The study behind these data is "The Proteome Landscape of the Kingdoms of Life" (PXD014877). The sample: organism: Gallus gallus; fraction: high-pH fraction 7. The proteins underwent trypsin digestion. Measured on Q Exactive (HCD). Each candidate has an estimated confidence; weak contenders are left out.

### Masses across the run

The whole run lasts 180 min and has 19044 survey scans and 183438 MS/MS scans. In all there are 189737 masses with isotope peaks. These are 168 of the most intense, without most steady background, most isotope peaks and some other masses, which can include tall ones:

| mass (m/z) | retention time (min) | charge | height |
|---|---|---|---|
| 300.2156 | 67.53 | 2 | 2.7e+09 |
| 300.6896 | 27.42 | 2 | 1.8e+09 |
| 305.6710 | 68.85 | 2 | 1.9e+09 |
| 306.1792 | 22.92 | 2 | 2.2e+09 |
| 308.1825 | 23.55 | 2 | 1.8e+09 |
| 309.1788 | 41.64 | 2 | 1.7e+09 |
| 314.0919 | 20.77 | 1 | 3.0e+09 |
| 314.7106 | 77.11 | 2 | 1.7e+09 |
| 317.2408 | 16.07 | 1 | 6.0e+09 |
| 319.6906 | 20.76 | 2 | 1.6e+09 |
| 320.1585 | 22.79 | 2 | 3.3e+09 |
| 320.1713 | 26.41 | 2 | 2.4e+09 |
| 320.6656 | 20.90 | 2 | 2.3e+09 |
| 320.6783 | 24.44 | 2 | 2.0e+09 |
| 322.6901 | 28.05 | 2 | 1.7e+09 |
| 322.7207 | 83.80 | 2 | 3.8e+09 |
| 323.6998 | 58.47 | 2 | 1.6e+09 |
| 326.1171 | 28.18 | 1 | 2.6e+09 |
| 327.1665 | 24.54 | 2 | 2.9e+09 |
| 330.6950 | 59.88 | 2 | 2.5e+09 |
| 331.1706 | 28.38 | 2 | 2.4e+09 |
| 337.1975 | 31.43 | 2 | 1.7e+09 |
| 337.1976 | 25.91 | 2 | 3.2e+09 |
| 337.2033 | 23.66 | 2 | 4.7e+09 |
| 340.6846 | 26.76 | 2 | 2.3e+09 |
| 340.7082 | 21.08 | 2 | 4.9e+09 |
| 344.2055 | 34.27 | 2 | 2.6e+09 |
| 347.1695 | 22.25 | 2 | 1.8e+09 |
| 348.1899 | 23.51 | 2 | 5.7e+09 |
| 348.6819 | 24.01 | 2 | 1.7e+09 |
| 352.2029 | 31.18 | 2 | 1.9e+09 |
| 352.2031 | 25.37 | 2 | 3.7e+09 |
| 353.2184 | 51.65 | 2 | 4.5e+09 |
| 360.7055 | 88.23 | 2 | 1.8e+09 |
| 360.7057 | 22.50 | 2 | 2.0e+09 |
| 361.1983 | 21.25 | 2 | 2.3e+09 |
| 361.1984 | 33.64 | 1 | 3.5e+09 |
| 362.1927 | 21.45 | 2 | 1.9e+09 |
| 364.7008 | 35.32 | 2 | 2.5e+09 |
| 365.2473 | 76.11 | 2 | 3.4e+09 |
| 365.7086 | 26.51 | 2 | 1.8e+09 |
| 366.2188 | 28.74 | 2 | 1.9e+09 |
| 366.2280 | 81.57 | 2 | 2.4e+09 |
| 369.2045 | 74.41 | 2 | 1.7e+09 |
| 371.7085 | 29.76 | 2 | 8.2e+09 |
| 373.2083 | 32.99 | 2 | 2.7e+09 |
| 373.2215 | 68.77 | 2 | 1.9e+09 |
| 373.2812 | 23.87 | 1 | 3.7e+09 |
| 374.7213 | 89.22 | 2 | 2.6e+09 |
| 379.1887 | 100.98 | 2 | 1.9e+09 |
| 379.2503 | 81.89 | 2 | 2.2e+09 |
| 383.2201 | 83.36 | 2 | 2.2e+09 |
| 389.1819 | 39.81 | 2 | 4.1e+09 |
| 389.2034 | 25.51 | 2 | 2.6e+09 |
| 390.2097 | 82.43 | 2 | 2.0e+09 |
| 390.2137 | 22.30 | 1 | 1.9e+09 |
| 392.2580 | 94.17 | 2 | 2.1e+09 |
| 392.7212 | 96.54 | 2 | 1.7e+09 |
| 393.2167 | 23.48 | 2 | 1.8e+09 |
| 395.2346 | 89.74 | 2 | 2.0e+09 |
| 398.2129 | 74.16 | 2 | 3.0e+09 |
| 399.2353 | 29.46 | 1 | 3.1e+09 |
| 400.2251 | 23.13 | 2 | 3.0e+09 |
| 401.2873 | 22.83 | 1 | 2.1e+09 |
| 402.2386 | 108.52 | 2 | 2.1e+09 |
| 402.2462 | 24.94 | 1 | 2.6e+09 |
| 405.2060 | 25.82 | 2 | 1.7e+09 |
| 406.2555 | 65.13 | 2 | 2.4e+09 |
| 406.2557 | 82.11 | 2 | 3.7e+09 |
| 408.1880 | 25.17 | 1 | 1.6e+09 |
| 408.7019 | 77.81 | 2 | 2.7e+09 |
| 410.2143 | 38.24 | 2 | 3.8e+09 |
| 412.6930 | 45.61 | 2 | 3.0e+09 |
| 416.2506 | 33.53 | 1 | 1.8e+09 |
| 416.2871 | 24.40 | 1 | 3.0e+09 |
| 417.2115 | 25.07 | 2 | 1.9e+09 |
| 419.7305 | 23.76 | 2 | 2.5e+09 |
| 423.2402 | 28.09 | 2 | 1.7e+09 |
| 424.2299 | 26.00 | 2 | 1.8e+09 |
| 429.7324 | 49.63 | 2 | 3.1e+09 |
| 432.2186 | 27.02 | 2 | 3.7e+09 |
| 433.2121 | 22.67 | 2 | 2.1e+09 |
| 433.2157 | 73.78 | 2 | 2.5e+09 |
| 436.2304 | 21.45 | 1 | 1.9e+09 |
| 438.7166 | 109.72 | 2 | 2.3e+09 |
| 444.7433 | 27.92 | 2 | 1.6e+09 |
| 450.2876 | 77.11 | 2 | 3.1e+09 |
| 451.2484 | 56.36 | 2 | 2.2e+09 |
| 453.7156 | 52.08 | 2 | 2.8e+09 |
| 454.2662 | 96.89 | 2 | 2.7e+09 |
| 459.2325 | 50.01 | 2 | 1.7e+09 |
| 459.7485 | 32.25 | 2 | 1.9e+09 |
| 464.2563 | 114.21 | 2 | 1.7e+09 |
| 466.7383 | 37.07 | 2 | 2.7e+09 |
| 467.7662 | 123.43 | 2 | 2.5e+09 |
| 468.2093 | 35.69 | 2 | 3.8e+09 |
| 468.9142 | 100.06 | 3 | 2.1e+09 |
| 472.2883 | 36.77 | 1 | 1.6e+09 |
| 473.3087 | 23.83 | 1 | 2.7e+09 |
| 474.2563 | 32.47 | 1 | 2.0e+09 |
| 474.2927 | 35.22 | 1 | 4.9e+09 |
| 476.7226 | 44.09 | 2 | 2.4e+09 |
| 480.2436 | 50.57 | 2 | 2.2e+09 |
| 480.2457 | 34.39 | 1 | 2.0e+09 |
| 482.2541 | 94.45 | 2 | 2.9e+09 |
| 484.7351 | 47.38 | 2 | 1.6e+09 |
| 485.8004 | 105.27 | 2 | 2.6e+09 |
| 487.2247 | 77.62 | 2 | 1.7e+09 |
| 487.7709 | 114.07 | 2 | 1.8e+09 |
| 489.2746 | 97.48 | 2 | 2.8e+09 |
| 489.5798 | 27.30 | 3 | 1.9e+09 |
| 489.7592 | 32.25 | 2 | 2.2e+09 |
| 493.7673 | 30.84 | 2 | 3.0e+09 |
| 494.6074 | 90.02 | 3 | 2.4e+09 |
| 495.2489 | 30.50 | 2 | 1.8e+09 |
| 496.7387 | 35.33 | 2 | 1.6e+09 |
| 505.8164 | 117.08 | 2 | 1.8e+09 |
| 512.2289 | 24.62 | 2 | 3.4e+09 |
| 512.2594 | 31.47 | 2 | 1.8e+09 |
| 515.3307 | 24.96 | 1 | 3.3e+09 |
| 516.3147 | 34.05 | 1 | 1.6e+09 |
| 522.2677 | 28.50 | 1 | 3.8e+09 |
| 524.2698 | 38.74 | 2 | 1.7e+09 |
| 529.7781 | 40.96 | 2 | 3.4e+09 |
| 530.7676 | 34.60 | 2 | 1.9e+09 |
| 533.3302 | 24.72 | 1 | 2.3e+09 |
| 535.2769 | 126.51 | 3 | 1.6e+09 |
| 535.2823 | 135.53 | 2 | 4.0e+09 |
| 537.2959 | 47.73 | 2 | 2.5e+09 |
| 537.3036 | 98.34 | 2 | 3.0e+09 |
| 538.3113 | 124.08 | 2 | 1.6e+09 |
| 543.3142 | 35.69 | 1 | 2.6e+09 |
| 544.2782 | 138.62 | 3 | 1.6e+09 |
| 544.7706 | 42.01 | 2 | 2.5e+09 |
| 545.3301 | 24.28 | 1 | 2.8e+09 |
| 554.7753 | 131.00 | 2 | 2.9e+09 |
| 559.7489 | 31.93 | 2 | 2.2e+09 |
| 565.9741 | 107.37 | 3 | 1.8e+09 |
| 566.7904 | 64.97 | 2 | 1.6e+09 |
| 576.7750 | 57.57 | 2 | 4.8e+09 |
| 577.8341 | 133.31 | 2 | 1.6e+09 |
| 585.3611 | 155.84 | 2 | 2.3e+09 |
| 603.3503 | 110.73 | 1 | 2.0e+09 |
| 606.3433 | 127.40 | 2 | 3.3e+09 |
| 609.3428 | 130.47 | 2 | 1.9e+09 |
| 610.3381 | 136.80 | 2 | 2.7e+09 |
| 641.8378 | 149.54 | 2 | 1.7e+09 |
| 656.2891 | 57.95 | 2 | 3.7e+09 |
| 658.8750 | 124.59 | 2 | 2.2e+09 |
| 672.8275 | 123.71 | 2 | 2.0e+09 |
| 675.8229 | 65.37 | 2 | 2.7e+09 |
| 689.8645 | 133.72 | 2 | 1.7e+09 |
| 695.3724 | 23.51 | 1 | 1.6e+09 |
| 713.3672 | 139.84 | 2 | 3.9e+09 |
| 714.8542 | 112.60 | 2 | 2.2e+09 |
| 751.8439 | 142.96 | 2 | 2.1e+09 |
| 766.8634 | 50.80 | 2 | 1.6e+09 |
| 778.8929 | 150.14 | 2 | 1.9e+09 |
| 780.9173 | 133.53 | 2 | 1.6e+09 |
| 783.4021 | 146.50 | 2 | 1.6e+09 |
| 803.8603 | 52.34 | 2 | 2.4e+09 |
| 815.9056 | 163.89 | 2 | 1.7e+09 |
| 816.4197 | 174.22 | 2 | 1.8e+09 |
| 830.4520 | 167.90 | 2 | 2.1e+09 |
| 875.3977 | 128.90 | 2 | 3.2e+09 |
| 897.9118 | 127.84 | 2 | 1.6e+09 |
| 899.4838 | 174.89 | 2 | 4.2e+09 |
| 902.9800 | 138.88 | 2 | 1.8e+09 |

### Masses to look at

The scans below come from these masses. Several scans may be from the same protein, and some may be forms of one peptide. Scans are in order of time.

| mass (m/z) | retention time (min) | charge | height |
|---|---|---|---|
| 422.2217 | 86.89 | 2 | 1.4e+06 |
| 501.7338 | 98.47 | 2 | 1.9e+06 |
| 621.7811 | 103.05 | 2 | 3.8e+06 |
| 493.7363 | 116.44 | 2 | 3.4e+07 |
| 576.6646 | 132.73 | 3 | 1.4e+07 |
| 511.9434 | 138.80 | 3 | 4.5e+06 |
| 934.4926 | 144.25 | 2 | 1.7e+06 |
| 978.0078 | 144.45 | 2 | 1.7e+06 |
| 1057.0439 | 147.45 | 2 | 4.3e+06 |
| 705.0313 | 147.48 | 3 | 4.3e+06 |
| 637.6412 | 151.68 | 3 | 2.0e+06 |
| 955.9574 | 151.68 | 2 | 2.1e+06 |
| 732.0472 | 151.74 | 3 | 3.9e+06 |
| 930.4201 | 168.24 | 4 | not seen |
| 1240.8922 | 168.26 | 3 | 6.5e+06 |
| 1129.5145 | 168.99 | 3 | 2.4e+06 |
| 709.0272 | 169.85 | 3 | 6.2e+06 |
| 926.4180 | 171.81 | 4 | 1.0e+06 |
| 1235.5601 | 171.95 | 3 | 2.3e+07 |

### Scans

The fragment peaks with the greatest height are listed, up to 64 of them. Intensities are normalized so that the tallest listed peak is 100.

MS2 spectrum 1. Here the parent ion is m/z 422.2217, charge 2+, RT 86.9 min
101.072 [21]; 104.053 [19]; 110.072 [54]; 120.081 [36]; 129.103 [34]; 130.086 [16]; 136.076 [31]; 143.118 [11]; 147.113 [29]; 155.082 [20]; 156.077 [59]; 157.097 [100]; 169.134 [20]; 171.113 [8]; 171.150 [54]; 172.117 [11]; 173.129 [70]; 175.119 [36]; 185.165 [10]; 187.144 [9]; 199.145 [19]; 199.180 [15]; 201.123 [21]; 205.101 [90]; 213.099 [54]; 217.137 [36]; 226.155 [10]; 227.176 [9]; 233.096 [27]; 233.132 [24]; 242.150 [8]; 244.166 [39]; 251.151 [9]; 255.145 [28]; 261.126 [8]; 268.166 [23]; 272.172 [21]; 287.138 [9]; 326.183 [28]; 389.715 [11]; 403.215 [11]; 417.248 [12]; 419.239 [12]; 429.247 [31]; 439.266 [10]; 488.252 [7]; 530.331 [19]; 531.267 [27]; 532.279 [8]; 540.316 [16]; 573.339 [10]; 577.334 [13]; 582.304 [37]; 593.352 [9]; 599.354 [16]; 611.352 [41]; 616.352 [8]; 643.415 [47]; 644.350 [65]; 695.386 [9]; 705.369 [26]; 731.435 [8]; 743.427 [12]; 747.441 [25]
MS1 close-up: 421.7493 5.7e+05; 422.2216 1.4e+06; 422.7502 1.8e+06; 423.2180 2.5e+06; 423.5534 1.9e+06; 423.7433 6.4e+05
Candidate: TMATLLGH
Estimated confidence: 95%
Also possible: none found
From: DUF2428 domain-containing protein (LOC416924, A0A8V1A2N0)
Peaks accounted for:
205.101  a2+
156.077  y1+
213.099  y2+
110.072  imm H
611.352  y6+
326.183  y3+
233.096  b2+
104.053  imm M
540.316  y5+
439.266  y4+

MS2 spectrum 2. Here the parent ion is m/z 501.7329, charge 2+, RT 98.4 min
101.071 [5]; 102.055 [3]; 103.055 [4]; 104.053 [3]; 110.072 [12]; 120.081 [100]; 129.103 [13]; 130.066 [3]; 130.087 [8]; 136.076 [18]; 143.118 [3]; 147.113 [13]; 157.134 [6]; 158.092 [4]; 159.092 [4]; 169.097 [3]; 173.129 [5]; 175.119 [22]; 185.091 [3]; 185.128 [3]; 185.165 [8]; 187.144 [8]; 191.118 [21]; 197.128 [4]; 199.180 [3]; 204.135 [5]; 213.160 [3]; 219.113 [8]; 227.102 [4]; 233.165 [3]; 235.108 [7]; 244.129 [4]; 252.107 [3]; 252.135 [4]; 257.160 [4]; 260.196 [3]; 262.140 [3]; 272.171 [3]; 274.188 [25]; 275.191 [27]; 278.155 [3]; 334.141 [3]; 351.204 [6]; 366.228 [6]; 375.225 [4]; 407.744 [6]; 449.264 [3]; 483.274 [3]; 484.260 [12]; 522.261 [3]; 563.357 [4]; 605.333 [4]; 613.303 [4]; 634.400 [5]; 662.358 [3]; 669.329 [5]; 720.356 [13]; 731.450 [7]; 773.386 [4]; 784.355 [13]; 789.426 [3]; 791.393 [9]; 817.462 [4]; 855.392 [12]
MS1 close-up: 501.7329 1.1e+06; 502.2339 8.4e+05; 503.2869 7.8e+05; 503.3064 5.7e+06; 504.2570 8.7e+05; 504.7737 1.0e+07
Candidate: FADFM(ox)LDK
Estimated confidence: 99%
Also possible: none found
From: Cell division cycle 5 like (CDC5L, A0A8V0XY25)
Peaks accounted for:
120.081  imm F
191.118  a2+
129.103  y1-H2O+
147.113  y1+
720.356  y6-CH4SO+
784.355  y6+
855.392  y7+
791.393  y7-CH4SO+
130.087  y1-NH3+
219.113  b2+
669.329  y5+
605.333  y5-CH4SO+
375.225  y3+
244.129  y2-H2O+
104.053  imm M
522.261  y4+
262.140  y2+
334.141  b3+

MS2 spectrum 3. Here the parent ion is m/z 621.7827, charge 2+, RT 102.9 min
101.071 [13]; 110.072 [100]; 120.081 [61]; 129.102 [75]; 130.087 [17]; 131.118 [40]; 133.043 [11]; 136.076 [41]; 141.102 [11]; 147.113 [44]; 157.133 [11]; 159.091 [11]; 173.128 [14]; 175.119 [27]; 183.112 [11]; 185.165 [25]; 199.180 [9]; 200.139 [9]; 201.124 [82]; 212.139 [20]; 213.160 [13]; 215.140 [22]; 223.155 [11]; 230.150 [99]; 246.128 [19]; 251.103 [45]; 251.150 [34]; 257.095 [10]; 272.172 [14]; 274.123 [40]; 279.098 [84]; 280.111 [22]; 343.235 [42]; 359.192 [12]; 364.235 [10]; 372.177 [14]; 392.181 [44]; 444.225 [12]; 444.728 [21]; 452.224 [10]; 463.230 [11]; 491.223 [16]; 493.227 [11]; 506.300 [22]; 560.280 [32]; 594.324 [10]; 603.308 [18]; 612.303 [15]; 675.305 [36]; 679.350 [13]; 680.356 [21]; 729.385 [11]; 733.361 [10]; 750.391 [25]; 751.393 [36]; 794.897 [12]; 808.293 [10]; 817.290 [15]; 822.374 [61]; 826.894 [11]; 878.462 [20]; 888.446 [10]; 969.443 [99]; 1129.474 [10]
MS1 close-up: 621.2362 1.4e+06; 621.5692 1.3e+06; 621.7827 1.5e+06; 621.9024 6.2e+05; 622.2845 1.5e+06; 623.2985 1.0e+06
Candidate: LC(cam)FFDSSNPR
Estimated confidence: 99%
Also possible: none found
From: Cell division cycle 5 like (CDC5L, A0A8V0XY25)
Peaks accounted for:
969.443  y8+
822.374  y7+
120.081  imm F
274.123  b2+
675.305  y6+
560.280  y5+
175.119  y1+
246.128  a2+
272.172  y2+
133.043  imm C(cam)
1129.474  y9+

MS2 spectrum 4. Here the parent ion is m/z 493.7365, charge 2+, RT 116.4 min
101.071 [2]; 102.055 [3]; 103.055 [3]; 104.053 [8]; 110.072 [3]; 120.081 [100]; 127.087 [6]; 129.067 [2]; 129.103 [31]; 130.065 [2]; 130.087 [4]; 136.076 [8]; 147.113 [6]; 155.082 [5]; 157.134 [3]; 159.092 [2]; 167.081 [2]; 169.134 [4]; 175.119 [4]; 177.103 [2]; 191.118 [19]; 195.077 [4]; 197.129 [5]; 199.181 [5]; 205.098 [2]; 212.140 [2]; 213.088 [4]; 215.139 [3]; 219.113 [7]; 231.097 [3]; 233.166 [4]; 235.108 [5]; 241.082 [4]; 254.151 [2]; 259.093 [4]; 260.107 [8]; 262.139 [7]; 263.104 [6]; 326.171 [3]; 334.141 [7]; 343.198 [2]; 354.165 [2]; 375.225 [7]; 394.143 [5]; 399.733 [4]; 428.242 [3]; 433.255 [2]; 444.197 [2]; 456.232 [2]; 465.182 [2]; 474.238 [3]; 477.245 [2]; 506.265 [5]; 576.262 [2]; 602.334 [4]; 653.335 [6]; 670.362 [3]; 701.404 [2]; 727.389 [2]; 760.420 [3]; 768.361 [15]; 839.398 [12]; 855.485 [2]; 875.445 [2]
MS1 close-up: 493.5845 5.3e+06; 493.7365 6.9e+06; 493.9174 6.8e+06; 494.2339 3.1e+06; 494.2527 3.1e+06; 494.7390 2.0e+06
Compared with scan 2, this peptide measures about 15.99 Da lighter. Shared peaks include that scan's b2+, b3+, y1+, y2+ and y3+. Moved by the same mass: scan 2's y4+ to 506.265, y5+ to 653.335, y6+ to 768.361, y7+ to 839.398.
Candidate: FADFMLDK
Estimated confidence: 99%
Also possible: none found
From: Cell division cycle 5 like (CDC5L, A0A8V0XY25)
Peaks accounted for:
120.081  imm F
129.103  y1-H2O+
191.118  a2+
768.361  y6+
839.398  y7+
104.053  imm M
334.141  b3+
262.139  y2+
375.225  y3+
219.113  b2+
653.335  y5+
263.104  int(DF)
147.113  y1+
394.143  int(DFM)
506.265  y4+
235.108  int(DF-CO)
130.087  y1-NH3+
465.182  int(ADFM)

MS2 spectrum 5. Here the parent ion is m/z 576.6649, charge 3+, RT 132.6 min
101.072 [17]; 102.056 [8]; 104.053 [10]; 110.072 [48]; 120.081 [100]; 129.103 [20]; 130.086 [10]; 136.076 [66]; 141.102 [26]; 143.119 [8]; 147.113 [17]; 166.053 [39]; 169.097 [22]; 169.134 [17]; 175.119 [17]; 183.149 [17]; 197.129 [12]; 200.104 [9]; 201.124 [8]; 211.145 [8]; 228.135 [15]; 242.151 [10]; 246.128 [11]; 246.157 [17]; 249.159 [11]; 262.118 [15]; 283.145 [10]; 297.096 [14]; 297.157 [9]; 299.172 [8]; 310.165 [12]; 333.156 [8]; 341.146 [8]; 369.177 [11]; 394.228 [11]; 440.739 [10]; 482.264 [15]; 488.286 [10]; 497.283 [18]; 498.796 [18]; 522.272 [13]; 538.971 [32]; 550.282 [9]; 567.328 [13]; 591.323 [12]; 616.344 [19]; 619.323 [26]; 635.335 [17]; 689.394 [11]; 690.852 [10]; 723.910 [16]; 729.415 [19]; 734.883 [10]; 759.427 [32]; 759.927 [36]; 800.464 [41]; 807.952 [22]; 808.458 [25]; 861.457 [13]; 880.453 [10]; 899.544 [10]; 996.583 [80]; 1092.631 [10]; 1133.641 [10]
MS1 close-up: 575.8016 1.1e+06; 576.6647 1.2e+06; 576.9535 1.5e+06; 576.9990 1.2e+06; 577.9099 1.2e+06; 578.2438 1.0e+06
Candidate: LPAEALHPVALQLEAR
Estimated confidence: 99%
Also possible: none found
From: DUF2428 domain-containing protein (LOC416924, A0A8V1A2N0)
Peaks accounted for:
996.583  y9+
110.072  imm H
800.464  y7+
759.927  y14++ iso1
538.971  y15+++
759.427  y14++
619.323  int(PAEALH)
808.458  y15++ iso1
807.952  y15++
616.344  y5+
498.796  y9++
246.157  y2+
175.119  y1+
183.149  a2+
101.072  imm Q
723.910  y13++
482.264  b5+
567.328  y10++
369.177  int(PAEA)
488.286  y4+
1133.641  y10+
899.544  y8+
102.056  imm E
211.145  b2+

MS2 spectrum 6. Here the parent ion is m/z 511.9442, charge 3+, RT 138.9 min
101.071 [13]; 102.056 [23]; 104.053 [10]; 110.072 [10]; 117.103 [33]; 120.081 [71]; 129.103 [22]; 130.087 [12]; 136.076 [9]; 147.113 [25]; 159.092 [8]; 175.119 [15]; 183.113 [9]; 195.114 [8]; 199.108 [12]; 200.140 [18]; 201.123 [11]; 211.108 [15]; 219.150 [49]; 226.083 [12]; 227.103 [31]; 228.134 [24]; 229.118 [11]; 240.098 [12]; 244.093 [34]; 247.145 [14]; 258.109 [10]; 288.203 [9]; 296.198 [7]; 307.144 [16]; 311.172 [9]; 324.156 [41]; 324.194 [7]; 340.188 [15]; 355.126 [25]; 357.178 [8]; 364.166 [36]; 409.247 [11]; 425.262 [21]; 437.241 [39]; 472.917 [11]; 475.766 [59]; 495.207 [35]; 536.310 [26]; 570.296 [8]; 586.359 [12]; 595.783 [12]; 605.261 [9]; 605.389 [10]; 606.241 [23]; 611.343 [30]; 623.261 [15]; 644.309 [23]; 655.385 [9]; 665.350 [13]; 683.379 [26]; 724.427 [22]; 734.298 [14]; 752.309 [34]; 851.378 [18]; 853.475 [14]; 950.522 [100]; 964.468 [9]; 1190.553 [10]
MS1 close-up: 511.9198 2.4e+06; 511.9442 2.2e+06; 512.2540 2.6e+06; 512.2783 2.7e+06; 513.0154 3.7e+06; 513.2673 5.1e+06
Candidate: VQENLPELWHLR
Estimated confidence: 99%
Also possible: none found
From: DUF2428 domain-containing protein (LOC416924, A0A8V1A2N0)
Peaks accounted for:
950.522  y7+
475.766  y7++
611.343  y4+
228.134  b2+
102.056  imm E
724.427  y5+
425.262  y3+
200.140  a2+
211.108  b2-NH3+
340.188  int(LPE)
175.119  y1+
853.475  y6+
101.071  imm Q
110.072  imm H
288.203  y2+
159.092  imm W
357.178  b3+
Apparently also in the isolation window: VFPPEIVEQMGC(cam)K (3+, m/z 511.92): y1+ 147.113, b2+ 247.145, y2+ 307.144, y3+ 364.166, y4+ 495.207, b5+ 570.296, y5+ 623.261, b6+ 683.379, y6+ 752.309, y7+ 851.378, y8+ 964.468, y10+ 1190.553

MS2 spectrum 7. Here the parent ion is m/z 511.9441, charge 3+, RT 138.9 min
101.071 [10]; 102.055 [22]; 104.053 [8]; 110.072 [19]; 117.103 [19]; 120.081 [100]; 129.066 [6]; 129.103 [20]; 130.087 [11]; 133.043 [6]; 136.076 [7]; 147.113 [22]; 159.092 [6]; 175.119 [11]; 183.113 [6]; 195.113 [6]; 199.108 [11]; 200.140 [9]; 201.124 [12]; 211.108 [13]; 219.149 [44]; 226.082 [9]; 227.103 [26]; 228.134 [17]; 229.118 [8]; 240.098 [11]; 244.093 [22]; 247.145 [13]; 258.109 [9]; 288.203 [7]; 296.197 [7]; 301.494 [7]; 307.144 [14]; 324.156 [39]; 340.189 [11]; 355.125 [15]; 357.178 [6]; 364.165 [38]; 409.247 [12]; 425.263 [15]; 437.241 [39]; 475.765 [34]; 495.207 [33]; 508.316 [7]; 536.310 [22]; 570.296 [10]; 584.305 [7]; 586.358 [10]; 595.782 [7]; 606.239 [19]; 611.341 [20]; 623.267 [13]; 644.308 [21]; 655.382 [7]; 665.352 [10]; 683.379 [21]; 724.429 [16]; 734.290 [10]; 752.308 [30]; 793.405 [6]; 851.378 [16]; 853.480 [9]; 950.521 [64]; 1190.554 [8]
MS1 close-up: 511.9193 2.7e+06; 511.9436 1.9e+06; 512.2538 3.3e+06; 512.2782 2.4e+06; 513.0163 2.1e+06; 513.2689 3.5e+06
The same precursor as scan 6 and at about the same time. The peaks in common include that scan's b3+, y1+, y2+, y3+, y4+, y5+, y7+ and y7++.
Candidate: VQENLPELWHLR
Estimated confidence: 99%
Also possible: none found
From: DUF2428 domain-containing protein (LOC416924, A0A8V1A2N0)
Peaks accounted for:
950.521  y7+
475.765  y7++
102.055  imm E
611.341  y4+
110.072  imm H
228.134  b2+
724.429  y5+
425.263  y3+
211.108  b2-NH3+
175.119  y1+
340.189  int(LPE)
101.071  imm Q
200.140  a2+
584.305  b5+
288.203  y2+
159.092  imm W
357.178  b3+
Apparently also in the isolation window: VFPPEIVEQMGC(cam)K (3+, m/z 511.92): y1+ 147.113, b2+ 247.145, y2+ 307.144, y3+ 364.165, y4+ 495.207, b5+ 570.296, y5+ 623.267, b6+ 683.379, y6+ 752.308, y7+ 851.378, y10+ 1190.554

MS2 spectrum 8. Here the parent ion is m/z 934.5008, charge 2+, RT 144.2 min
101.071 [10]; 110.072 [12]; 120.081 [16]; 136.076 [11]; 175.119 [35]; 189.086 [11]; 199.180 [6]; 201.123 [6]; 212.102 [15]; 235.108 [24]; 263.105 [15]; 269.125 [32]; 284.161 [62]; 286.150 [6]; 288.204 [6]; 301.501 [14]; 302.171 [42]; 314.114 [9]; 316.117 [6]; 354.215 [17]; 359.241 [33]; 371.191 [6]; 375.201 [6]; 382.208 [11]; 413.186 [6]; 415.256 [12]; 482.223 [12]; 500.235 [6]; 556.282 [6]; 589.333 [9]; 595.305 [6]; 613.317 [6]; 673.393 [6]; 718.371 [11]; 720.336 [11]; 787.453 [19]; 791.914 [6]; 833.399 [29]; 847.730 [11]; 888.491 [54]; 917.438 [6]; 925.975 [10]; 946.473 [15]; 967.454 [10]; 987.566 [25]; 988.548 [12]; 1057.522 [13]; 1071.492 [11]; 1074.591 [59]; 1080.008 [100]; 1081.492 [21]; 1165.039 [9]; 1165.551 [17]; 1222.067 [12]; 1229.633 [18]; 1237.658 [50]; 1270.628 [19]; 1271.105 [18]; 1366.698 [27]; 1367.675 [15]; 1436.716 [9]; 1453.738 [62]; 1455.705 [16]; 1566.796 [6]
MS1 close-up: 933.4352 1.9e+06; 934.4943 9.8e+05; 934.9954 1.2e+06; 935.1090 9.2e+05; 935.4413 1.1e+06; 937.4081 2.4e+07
Candidate: STLLSEYSVTNNSIALR
Estimated confidence: 90%
Also possible: none found
From: Cell division cycle 5 like (CDC5L, A0A8V0XY25)
Peaks accounted for:
1453.738  y13+
284.161  b3-H2O+
1074.591  y10+
888.491  y8+
1237.658  y11+
302.171  b3+
175.119  y1+
359.241  y3+
1366.698  y12+
987.566  y9+
415.256  b4+
136.076  imm Y
189.086  b2+
718.371  y13-H2O++
925.975  p-NH3++
1436.716  y13-NH3+
288.204  y2+
201.123  int(LS)
613.317  b6-H2O+

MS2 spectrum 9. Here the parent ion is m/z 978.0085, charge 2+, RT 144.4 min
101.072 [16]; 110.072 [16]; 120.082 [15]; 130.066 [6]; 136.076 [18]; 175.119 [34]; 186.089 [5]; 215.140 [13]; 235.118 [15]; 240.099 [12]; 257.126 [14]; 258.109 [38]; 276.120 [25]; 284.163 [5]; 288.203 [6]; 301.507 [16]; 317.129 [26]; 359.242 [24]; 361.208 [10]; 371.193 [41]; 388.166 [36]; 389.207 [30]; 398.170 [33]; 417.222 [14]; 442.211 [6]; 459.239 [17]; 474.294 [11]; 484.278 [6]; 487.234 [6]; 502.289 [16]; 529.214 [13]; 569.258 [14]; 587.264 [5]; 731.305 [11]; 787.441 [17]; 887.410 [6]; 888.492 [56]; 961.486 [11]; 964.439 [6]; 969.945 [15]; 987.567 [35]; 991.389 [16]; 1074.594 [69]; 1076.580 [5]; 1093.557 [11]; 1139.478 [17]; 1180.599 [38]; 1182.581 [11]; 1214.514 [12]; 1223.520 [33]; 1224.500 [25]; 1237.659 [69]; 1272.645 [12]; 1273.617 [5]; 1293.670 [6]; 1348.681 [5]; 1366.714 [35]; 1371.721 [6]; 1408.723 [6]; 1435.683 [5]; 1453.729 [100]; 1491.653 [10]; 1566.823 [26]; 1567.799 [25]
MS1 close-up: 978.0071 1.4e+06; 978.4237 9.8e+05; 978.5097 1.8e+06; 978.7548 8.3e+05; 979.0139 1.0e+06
Compared with scan 8, this peptide measures about 87.02 Da heavier. Shared peaks include that scan's y2+, y3+, y8+, y9+, y10+, y11+, y12+ and y13+.
Candidate: SSTLLSEYSVTNNSIALR
Estimated confidence: 99%
Also possible: none found
From: Cell division cycle 5 like (CDC5L, A0A8V0XY25)
Peaks accounted for:
1453.729  y13+
1074.594  y10+
1237.659  y11+
888.492  y8+
371.193  b4-H2O+
258.109  b3-H2O+
987.567  y9+
1366.714  y12+
175.119  y1+
389.207  b4+
1566.823  y14+
276.120  b3+
359.242  y3+
136.076  imm Y
787.441  y7+
502.289  b5+
215.140  int(TL)
474.294  a5+
361.208  a4+
484.278  b5-H2O+
288.203  y2+
1348.681  y12-H2O+

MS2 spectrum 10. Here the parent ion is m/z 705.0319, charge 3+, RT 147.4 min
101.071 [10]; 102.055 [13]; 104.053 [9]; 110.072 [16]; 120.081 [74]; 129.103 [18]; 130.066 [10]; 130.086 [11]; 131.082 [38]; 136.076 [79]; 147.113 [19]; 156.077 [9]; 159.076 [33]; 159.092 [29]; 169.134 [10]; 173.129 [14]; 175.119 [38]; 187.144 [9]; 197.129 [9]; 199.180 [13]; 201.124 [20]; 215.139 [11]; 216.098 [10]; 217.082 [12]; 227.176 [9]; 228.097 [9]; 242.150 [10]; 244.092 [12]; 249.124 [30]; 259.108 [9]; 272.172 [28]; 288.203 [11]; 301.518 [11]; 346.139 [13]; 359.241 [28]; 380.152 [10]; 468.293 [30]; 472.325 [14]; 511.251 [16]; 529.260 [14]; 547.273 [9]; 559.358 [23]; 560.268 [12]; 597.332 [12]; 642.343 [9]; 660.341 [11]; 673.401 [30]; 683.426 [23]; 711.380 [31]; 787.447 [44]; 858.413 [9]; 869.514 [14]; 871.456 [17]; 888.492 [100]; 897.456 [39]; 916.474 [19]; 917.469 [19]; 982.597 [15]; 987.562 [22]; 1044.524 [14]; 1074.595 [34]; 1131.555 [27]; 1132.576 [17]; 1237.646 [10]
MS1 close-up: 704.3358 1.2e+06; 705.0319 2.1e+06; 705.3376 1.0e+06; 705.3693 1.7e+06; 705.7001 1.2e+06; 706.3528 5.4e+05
Relative to scan 9, this peptide measures about 158.07 Da heavier. Shared peaks include scan 9's y1+, y2+, y3+, y7+, y8+, y9+, y10+ and y11+. Moved by the same mass: scan 9's b4+ to 547.273 (b6+ here).
Candidate: SASSTLLSEYSVTNNSIALR
Estimated confidence: 99%
Also possible: none found
From: Cell division cycle 5 like (CDC5L, A0A8V0XY25)
Peaks accounted for:
888.492  y8+
136.076  imm Y
787.447  y7+
131.082  a2+
175.119  y1+
1074.595  y10+
159.076  b2+
673.401  y6+
359.241  y3+
559.358  y5+
987.562  y9+
201.124  int(LS)
529.260  b6-H2O+
173.129  int(LS-CO)
472.325  y4+
199.180  int(LL-CO)
102.055  imm E
217.082  int(SE)
288.203  y2+
215.139  int(TL)
1237.646  y11+
216.098  int(TN)
197.129  int(TL-H2O)
547.273  b6+
642.343  b7-H2O+
227.176  int(LL)
187.144  int(TL-CO)
228.097  b3-H2O+

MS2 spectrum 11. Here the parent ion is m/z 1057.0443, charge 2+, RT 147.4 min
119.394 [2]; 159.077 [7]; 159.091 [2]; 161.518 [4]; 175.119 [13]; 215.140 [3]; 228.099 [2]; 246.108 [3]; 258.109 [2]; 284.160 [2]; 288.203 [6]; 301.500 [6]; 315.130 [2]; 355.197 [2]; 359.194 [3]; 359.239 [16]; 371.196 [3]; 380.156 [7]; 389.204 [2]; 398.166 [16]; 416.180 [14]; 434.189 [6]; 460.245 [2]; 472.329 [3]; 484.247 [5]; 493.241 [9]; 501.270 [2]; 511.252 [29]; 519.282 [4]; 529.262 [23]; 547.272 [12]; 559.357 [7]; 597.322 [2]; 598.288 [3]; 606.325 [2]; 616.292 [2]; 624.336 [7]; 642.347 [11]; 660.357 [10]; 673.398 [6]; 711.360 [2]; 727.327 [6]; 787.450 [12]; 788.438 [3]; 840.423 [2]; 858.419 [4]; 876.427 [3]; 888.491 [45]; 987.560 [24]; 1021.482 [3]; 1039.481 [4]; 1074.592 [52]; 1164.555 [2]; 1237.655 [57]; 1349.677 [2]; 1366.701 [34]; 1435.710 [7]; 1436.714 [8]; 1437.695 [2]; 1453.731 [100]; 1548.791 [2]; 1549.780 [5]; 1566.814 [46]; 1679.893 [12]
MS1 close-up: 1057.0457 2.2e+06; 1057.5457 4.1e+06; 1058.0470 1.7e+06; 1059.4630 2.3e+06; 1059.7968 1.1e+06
The same neutral mass as scan 10, at another charge and at about the same time. Recurring here: that scan's y4+, y5+, y6+, y7+, y8+, y9+, y10+ and y11+.
Candidate: SASSTLLSEYSVTNNSIALR
Estimated confidence: 99%
Also possible: none found
From: Cell division cycle 5 like (CDC5L, A0A8V0XY25)
Peaks accounted for:
1453.731  y13+
1237.655  y11+
1074.592  y10+
1566.814  y14+
888.491  y8+
1366.701  y12+
987.560  y9+
529.262  b6-H2O+
359.239  y3+
416.180  b5-H2O+
175.119  y1+
1679.893  y15+
787.450  y7+
547.272  b6+
642.347  b7-H2O+
660.357  b7+
1436.714  y13-NH3+
1435.710  y13-H2O+
559.357  y5+
159.077  b2+
288.203  y2+
434.189  b5+
673.398  y6+
1549.780  y14-NH3+
858.419  b9-H2O+
519.282  a6+
876.427  b9+
246.108  b3+
472.329  y4+
215.140  int(TL)
1021.482  b10-H2O+
228.099  b3-H2O+
1548.791  y14-H2O+
1349.677  y12-NH3+
315.130  b4-H2O+
389.204  int(SSTL)

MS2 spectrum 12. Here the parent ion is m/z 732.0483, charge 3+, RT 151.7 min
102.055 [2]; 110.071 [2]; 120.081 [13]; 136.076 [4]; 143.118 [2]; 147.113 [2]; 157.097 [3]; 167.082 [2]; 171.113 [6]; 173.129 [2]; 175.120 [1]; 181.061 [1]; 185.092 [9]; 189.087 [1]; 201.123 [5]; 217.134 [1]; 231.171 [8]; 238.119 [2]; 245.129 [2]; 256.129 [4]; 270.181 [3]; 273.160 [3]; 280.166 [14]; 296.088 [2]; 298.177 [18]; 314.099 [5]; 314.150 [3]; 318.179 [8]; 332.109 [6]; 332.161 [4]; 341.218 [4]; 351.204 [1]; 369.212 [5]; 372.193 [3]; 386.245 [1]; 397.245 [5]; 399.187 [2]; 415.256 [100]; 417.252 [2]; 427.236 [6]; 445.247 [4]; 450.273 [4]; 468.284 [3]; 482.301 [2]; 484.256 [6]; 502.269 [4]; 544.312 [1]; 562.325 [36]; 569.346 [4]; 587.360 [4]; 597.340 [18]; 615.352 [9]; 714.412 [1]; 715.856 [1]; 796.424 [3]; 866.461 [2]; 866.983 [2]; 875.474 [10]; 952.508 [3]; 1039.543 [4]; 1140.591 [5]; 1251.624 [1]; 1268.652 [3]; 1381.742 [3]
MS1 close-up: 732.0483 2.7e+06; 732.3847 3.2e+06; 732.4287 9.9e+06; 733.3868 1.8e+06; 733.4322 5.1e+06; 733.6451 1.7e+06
Candidate: ESDLPSAILQTSGVSEFTK(cam)K
Estimated confidence: 35%
Also possible: none found
From: Cell division cycle 5 like (CDC5L, A0A8V0XY25), if the peptide is right
Peaks accounted for:
298.177  int(LPS)
280.166  int(LPS-H2O)
120.081  imm F
875.474  y16++
332.109  b3+
1140.591  y10+
314.099  b3-H2O+
369.212  int(LPSA)
256.129  int(PSA)
1039.543  y9+
796.424  y6+
1268.652  y11+
1381.742  y12+
952.508  y8+
482.301  int(PSAIL)
147.113  y1+
238.119  int(PSA-H2O)
866.461  y16-H2O++
102.055  a1+
1251.624  y11-NH3+
189.087  a2+

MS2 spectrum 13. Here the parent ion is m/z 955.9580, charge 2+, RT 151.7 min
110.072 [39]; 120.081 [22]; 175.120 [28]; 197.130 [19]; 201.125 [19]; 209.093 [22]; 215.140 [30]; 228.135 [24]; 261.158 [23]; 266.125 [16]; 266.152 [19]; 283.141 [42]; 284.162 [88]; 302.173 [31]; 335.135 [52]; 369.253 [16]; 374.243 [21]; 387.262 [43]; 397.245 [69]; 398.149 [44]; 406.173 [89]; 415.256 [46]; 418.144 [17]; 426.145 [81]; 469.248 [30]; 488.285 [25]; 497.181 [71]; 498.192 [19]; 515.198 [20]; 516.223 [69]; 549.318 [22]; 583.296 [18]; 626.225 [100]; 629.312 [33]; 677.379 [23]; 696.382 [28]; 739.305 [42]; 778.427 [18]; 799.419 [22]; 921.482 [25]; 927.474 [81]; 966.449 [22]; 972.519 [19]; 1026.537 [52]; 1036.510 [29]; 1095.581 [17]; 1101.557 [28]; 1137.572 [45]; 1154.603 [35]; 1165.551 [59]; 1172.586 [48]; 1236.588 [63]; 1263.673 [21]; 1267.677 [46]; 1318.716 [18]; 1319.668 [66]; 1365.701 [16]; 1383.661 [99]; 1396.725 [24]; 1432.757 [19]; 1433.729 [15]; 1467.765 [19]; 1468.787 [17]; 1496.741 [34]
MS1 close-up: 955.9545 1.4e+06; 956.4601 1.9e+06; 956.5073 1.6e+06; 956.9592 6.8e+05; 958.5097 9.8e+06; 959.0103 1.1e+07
Candidate: EPGC(cam)AELQVGAAVLHQTM
Estimated confidence: 99%
Also possible: none found
From: DUF2428 domain-containing protein (LOC416924, A0A8V1A2N0)
Peaks accounted for:
626.225  b6-H2O+
927.474  y9+
426.145  b4-H2O+
497.181  b5-H2O+
516.223  y4+
1165.551  b12-H2O+
1026.537  y10+
1267.677  y12+
1137.572  y11-NH3+
739.305  b7-H2O+
110.072  imm H
1154.603  y11+
629.312  y5+
1396.725  y13+
228.135  int(VGA)
966.449  b9-H2O+
799.419  y7+
209.093  b2-H2O+
515.198  b5+
1467.765  y14+

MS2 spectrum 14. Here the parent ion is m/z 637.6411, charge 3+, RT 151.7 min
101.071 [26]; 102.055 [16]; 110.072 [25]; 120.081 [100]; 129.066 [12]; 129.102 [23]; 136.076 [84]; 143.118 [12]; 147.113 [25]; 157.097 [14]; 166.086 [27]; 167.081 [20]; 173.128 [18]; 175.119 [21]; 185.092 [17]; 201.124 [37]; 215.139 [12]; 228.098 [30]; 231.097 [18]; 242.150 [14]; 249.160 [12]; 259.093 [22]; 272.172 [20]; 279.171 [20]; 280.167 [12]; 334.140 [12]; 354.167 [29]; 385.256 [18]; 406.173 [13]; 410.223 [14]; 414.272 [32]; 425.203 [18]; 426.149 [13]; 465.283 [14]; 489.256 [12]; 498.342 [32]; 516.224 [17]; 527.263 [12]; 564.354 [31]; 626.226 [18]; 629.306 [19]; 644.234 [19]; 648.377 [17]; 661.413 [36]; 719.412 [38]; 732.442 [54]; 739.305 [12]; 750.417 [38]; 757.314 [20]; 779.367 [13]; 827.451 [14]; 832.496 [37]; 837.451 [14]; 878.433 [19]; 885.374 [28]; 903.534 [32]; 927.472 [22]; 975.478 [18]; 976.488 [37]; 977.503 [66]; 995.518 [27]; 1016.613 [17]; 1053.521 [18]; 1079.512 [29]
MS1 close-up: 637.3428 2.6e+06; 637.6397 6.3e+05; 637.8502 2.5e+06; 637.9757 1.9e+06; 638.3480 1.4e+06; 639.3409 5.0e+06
Same neutral mass as scan 13, at another charge and at about the same time. The peaks in common include that scan's y4+, y5+ and y9+.
Candidate: EPGC(cam)AELQVGAAVLHQTM
Estimated confidence: 90%
Also possible: none found
From: DUF2428 domain-containing protein (LOC416924, A0A8V1A2N0)
Peaks accounted for:
885.374  b8+
101.071  imm Q
110.072  imm H
927.472  y9+
757.314  b7+
644.234  b6+
629.306  y5+
626.226  b6-H2O+
516.224  y4+
102.055  a1+
426.149  b4-H2O+
739.305  b7-H2O+

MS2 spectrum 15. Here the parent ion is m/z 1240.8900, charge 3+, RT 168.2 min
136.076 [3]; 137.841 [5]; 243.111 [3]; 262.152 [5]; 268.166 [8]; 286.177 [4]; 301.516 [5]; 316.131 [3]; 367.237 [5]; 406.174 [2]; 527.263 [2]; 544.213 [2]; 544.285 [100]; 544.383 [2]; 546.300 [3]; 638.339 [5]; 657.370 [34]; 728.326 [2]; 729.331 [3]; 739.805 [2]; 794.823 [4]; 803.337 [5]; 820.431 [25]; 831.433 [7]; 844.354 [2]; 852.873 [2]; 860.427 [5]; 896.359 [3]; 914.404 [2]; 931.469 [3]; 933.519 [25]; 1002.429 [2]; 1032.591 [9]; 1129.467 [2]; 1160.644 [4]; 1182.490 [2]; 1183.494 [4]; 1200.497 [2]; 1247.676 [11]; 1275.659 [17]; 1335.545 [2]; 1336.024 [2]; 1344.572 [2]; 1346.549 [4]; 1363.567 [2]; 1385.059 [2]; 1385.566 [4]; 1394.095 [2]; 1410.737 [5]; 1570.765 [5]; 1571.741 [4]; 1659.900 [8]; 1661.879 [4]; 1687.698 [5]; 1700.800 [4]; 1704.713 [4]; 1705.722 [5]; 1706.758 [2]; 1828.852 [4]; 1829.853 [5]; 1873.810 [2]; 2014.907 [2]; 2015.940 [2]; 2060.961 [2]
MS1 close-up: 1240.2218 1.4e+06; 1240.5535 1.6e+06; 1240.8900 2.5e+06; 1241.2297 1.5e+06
Candidate: QGM(ox)GHGELSSEAYNQVWEEC(cam)YSQVLYLPGQSR via the M+2 peak
Estimated confidence: 98%
Also possible: none found
From: Cell division cycle 5 like (CDC5L, A0A8V0XY25)
Peaks accounted for:
544.285  y5+
657.370  y6+
820.431  y7+
933.519  y8+
1247.676  y11+
1032.591  y9+
268.166  int(LPG)
1687.698  b16-NH3+
1705.722  b16+ iso1
262.152  y2+
1410.737  y12+
1829.853  y15+ iso1
803.337  b15++
1570.765  y13+
1704.713  b16+
1183.494  b12-H2O+ iso1
1160.644  y10+
794.823  b15-NH3++
1828.852  y15+
1385.566  b24-NH3++ iso1
1346.549  b13-NH3+
136.076  imm Y
896.359  b9-NH3+
243.111  int(NQ)
316.131  int(WE)
1363.567  b13+
1335.545  b23-NH3++
844.354  b16-NH3++
527.263  y5-NH3+
1129.467  b11+
1200.497  b12+
1385.059  b24-NH3++
1182.490  b12-H2O+
1873.810  b17-NH3+
852.873  b16++
2014.907  y16+
406.174  int(YNQ)

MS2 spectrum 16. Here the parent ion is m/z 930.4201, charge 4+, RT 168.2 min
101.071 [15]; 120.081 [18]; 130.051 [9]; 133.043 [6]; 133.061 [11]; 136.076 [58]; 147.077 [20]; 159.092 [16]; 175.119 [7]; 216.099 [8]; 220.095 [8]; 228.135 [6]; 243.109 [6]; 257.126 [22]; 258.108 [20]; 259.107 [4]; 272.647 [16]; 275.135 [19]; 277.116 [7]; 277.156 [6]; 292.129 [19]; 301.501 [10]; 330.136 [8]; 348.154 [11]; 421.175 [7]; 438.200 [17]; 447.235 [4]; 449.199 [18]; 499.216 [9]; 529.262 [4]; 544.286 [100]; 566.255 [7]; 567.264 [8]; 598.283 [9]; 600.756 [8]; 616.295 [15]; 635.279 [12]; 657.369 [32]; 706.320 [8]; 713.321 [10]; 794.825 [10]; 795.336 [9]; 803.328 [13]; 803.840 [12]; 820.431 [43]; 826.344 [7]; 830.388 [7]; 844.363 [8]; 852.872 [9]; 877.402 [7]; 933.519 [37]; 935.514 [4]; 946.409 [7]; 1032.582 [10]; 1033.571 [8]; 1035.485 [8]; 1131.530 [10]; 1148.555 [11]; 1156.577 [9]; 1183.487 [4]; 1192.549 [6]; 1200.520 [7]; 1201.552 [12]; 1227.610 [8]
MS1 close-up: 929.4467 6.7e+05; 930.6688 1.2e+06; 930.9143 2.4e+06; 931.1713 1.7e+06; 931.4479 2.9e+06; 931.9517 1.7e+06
Candidate: QGM(ox)GHGELSSEAYNQVWEEC(cam)YSQVLYLPGQSR
Estimated confidence: 90%
Also possible: none found
From: Cell division cycle 5 like (CDC5L, A0A8V0XY25)
Peaks accounted for:
544.286  y5+
136.076  imm Y
820.431  y7+
933.519  y8+
657.369  y6+
272.647  y5++
159.092  imm W
101.071  a1+
803.328  b15++
1032.582  y9+
794.825  b15-NH3++
852.872  b16++
216.099  int(SQ)
600.756  b12++
844.363  b16-NH3++
175.119  y1+
826.344  b8+
277.156  int(LY)
228.135  int(QV)
243.109  int(NQ)
133.043  imm C(cam)
447.235  y4+
1183.487  b12-NH3+

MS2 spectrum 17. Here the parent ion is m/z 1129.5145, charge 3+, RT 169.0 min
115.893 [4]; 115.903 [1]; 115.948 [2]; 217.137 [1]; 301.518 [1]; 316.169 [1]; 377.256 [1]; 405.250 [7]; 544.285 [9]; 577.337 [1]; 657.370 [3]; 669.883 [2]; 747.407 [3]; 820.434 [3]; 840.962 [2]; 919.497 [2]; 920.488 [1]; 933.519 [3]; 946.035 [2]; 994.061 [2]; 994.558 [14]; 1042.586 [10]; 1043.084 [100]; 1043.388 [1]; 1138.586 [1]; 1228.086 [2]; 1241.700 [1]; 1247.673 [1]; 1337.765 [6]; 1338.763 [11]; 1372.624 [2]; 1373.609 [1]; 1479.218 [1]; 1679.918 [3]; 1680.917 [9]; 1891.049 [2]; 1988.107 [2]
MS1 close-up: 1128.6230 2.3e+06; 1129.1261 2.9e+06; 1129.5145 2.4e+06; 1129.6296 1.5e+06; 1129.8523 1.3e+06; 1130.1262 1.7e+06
Relative to scan 16, this peptide measures about 332.13 Da lighter. The peaks in common include that scan's y5+, y6+, y7+ and y8+.
Candidate: GHGELSSEAYNQVWEEC(cam)YSQVLYLPGQSR
Estimated confidence: 60%
Also possible: none found
From: Cell division cycle 5 like (CDC5L, A0A8V0XY25), if the peptide is right
Peaks accounted for:
544.285  y5+
820.434  y7+
933.519  y8+
657.370  y6+
1372.624  b13+
1247.673  y11+

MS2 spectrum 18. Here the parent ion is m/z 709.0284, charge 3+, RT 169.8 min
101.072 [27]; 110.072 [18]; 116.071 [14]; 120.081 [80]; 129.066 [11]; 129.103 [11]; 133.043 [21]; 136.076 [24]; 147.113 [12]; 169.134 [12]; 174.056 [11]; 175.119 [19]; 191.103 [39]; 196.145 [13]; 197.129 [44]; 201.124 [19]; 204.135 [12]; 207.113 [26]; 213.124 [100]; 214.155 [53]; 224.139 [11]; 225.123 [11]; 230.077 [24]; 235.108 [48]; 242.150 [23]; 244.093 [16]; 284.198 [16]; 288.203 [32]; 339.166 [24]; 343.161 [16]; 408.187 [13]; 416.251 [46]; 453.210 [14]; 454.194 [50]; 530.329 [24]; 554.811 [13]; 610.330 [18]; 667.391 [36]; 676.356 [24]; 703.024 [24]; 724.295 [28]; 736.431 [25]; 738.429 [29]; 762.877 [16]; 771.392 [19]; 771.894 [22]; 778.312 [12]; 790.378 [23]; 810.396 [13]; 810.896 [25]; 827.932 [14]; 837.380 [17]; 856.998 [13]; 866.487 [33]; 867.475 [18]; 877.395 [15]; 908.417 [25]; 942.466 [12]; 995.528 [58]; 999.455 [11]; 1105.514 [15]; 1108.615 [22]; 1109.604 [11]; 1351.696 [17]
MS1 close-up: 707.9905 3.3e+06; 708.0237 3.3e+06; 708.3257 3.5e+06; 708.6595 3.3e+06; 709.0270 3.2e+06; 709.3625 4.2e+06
Candidate: QLNDLW(kyn)DQIEQAHLELR
Estimated confidence: 90%
Also possible: none found
From: Cell division cycle 5 like (CDC5L, A0A8V0XY25)
Peaks accounted for:
995.528  y8+
214.155  a2+
454.194  b4-NH3+
667.391  y5+
866.487  y7+
288.203  y2+
738.429  y6+
101.072  a1+
230.077  int(ND)
530.329  y4+
703.024  p-H2O+++
339.166  b3-NH3+
676.356  y11++
242.150  b2+
771.894  y12++ iso1
1108.615  y9+
175.119  y1+
771.392  y12++
110.072  imm H
610.330  y10-NH3++
1351.696  y11+
343.161  int(LND)
244.093  int(DQ)
762.877  y12-NH3++
827.932  y13++
453.210  b4-H2O+
554.811  y9++
942.466  y15++
999.455  b8-H2O+
224.139  b2-H2O+
225.123  b2-NH3+

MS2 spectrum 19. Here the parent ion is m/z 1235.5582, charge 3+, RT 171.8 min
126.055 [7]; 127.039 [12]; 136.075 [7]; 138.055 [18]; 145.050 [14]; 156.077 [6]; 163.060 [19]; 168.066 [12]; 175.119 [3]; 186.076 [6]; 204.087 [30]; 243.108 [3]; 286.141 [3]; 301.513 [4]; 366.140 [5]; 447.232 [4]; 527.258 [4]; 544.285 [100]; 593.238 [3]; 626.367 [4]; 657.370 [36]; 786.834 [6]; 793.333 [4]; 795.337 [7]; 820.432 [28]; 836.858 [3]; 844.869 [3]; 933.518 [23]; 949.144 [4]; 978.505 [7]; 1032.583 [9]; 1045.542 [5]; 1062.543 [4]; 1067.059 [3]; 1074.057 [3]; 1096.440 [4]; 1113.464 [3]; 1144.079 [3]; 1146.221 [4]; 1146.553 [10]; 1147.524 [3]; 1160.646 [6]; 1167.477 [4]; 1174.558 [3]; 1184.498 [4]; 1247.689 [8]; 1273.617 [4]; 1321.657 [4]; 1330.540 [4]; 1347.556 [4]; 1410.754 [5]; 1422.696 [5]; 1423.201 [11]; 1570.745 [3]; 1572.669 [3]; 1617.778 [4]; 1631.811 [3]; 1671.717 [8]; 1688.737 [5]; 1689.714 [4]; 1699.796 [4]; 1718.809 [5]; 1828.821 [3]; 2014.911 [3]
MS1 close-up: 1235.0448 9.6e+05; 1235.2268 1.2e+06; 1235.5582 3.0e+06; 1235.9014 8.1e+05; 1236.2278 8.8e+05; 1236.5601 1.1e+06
Candidate: QGMGHGELSSEAYNQVWEEC(cam)YSQVLYLPGQSR via the M+2 peak
Estimated confidence: 99%
Also possible: none found
From: Cell division cycle 5 like (CDC5L, A0A8V0XY25)
Peaks accounted for:
544.285  y5+
657.370  y6+
820.432  y7+
933.518  y8+
1032.583  y9+
1247.689  y11+
1671.717  b16-NH3+
136.075  imm Y
795.337  b15++
786.834  b15-NH3++
1160.646  y10+
1688.737  b16+
1410.754  y12+
1699.796  y14+
1184.498  b12+
1096.440  b11-NH3+
527.258  y5-NH3+
1347.556  b13+
1167.477  b12-NH3+
1330.540  b13-NH3+
447.232  y4+
793.333  b8-NH3+
175.119  y1+
2014.911  y16+
243.108  int(NQ)
1113.464  b11+
844.869  b16++

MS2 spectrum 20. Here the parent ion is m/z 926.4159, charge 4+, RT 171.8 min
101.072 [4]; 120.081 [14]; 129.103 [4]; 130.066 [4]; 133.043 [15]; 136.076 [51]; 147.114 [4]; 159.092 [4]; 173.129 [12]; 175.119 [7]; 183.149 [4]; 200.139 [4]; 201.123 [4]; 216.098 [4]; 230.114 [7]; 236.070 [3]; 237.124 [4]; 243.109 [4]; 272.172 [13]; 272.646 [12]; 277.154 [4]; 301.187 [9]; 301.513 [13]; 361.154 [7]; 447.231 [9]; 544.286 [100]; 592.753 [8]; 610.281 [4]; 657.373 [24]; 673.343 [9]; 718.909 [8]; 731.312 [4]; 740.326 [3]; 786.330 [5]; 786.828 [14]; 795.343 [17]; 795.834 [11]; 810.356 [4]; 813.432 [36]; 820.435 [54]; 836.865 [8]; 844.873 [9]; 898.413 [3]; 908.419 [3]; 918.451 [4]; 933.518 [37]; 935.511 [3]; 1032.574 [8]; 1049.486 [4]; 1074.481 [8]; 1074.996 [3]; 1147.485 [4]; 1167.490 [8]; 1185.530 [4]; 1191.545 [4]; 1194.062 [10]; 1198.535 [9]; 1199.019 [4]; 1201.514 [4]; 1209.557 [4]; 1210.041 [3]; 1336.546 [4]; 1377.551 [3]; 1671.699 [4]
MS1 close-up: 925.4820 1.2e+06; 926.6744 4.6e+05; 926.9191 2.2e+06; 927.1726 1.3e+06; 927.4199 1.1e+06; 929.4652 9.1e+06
Against scan 16, this peptide measures about 16.02 Da lighter. Recurring here: scan 16's y1+, y4+, y5+, y5++, y6+, y7+, y8+ and y9+. Moved by the same mass, divided by the ion's charge: scan 16's b12++ to 592.753, b16++ to 844.873.
Candidate: QGMGHGELSSEAYNQVWEEC(cam)YSQVLYLPGQSR
Estimated confidence: 90%
Also possible: none found
From: Cell division cycle 5 like (CDC5L, A0A8V0XY25)
Peaks accounted for:
544.286  y5+
820.435  y7+
136.076  imm Y
933.518  y8+
657.373  y6+
795.343  b15++
133.043  imm C(cam)
786.828  b15-NH3++
272.646  y5++
173.129  int(LS-CO)
447.231  y4+
844.873  b16++
592.753  b12++
1032.574  y9+
1167.490  b12-NH3+
175.119  y1+
786.330  b15-H2O++
201.123  int(LS)
159.092  imm W
101.072  a1+
243.109  int(NQ)
731.312  b14++
1671.699  b16-NH3+
216.098  int(SQ)
277.154  int(LY)
810.356  b8+

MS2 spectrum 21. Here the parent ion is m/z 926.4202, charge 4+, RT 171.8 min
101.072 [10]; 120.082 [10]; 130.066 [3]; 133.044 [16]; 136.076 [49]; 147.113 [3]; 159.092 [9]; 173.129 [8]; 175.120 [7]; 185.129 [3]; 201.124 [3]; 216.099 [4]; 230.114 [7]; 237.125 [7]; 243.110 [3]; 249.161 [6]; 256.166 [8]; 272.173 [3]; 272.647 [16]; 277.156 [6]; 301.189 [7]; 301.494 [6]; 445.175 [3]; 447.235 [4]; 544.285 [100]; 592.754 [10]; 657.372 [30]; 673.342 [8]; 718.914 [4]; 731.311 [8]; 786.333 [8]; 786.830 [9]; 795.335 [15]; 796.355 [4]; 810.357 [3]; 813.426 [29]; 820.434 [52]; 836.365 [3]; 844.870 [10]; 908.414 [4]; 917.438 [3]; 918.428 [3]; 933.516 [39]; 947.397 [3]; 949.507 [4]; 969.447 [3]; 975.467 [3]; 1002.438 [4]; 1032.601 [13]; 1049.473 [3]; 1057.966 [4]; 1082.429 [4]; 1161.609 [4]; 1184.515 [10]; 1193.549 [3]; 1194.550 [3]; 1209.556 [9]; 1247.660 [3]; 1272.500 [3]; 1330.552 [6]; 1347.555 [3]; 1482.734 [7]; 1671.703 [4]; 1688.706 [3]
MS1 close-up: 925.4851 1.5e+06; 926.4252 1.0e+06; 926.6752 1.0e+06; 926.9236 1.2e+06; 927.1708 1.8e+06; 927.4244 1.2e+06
The same precursor as scan 20 and at about the same time. The peaks in common include scan 20's b16++, y1+, y4+, y5+, y5++, y6+, y7+ and y8+.
Candidate: QGMGHGELSSEAYNQVWEEC(cam)YSQVLYLPGQSR
Estimated confidence: 90%
Also possible: none found
From: Cell division cycle 5 like (CDC5L, A0A8V0XY25)
Peaks accounted for:
544.285  y5+
820.434  y7+
136.076  imm Y
933.516  y8+
657.372  y6+
272.647  y5++
133.044  imm C(cam)
795.335  b15++
1032.601  y9+
101.072  a1+
592.754  b12++
844.870  b16++
1184.515  b12+
786.830  b15-NH3++
159.092  imm W
731.311  b14++
173.129  int(LS-CO)
786.333  b15-H2O++
175.120  y1+
277.156  int(LY)
249.161  int(LY-CO)
1330.552  b13-NH3+
1057.966  b19-H2O++
1002.438  b18++
216.099  int(SQ)
447.235  y4+
1671.703  b16-NH3+
243.110  int(NQ)
201.124  int(LS)
836.365  b16-NH3++
445.175  int(WEE)
810.357  b8+
1688.706  b16+
1347.555  b13+
1247.660  y11+

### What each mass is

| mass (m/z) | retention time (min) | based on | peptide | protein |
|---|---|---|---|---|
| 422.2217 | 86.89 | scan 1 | TMATLLGH | DUF2428 domain-containing protein (A0A8V1A2N0) |
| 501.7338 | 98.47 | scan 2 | FADFM(ox)LDK | CDC5L |
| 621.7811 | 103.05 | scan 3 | LC(cam)FFDSSNPR | CDC5L |
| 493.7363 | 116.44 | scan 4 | FADFMLDK | CDC5L |
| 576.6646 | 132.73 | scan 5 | LPAEALHPVALQLEAR | DUF2428 domain-containing protein (A0A8V1A2N0) |
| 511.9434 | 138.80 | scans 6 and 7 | VQENLPELWHLR | DUF2428 domain-containing protein (A0A8V1A2N0) |
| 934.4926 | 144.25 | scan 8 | STLLSEYSVTNNSIALR | CDC5L |
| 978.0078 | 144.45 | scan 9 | SSTLLSEYSVTNNSIALR | CDC5L |
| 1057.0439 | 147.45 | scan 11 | SASSTLLSEYSVTNNSIALR | CDC5L |
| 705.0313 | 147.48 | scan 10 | SASSTLLSEYSVTNNSIALR | CDC5L |
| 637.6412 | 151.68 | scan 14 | EPGC(cam)AELQVGAAVLHQTM | DUF2428 domain-containing protein (A0A8V1A2N0) |
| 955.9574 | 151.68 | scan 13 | EPGC(cam)AELQVGAAVLHQTM | DUF2428 domain-containing protein (A0A8V1A2N0) |
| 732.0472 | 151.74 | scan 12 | ESDLPSAILQTSGVSEFTK(cam)K (only a guess) | CDC5L, if the peptide is right |
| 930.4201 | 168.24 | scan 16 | QGM(ox)GHGELSSEAYNQVWEEC(cam)YSQVLYLPGQSR | CDC5L |
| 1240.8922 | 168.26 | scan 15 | QGM(ox)GHGELSSEAYNQVWEEC(cam)YSQVLYLPGQSR via the M+2 peak | CDC5L |
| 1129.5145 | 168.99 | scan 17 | GHGELSSEAYNQVWEEC(cam)YSQVLYLPGQSR (uncertain) | CDC5L, if the peptide is right |
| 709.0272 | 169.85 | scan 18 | QLNDLW(kyn)DQIEQAHLELR | CDC5L |
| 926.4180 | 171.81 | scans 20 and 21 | QGMGHGELSSEAYNQVWEEC(cam)YSQVLYLPGQSR | CDC5L |
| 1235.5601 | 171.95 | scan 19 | QGMGHGELSSEAYNQVWEEC(cam)YSQVLYLPGQSR via the M+2 peak | CDC5L |

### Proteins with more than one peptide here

- Scans 1, 5, 6, 7, 13 and 14: 4 peptides of DUF2428 domain-containing protein (LOC416924, A0A8V1A2N0). These scans cover residues 354-365, 733-740, 1341-1356 and 1408-1425 of its 1866 residues.
- Scans 2, 3, 4, 8, 9, 10, 11, 15, 16, 18, 19, 20 and 21: 7 peptides of Cell division cycle 5 like (CDC5L, A0A8V0XY25). These scans cover residues 470-479, 939-958, 1253-1284, 1342-1358 and 1396-1403 of its 1410 residues. Scans 12 and 17 may belong here too.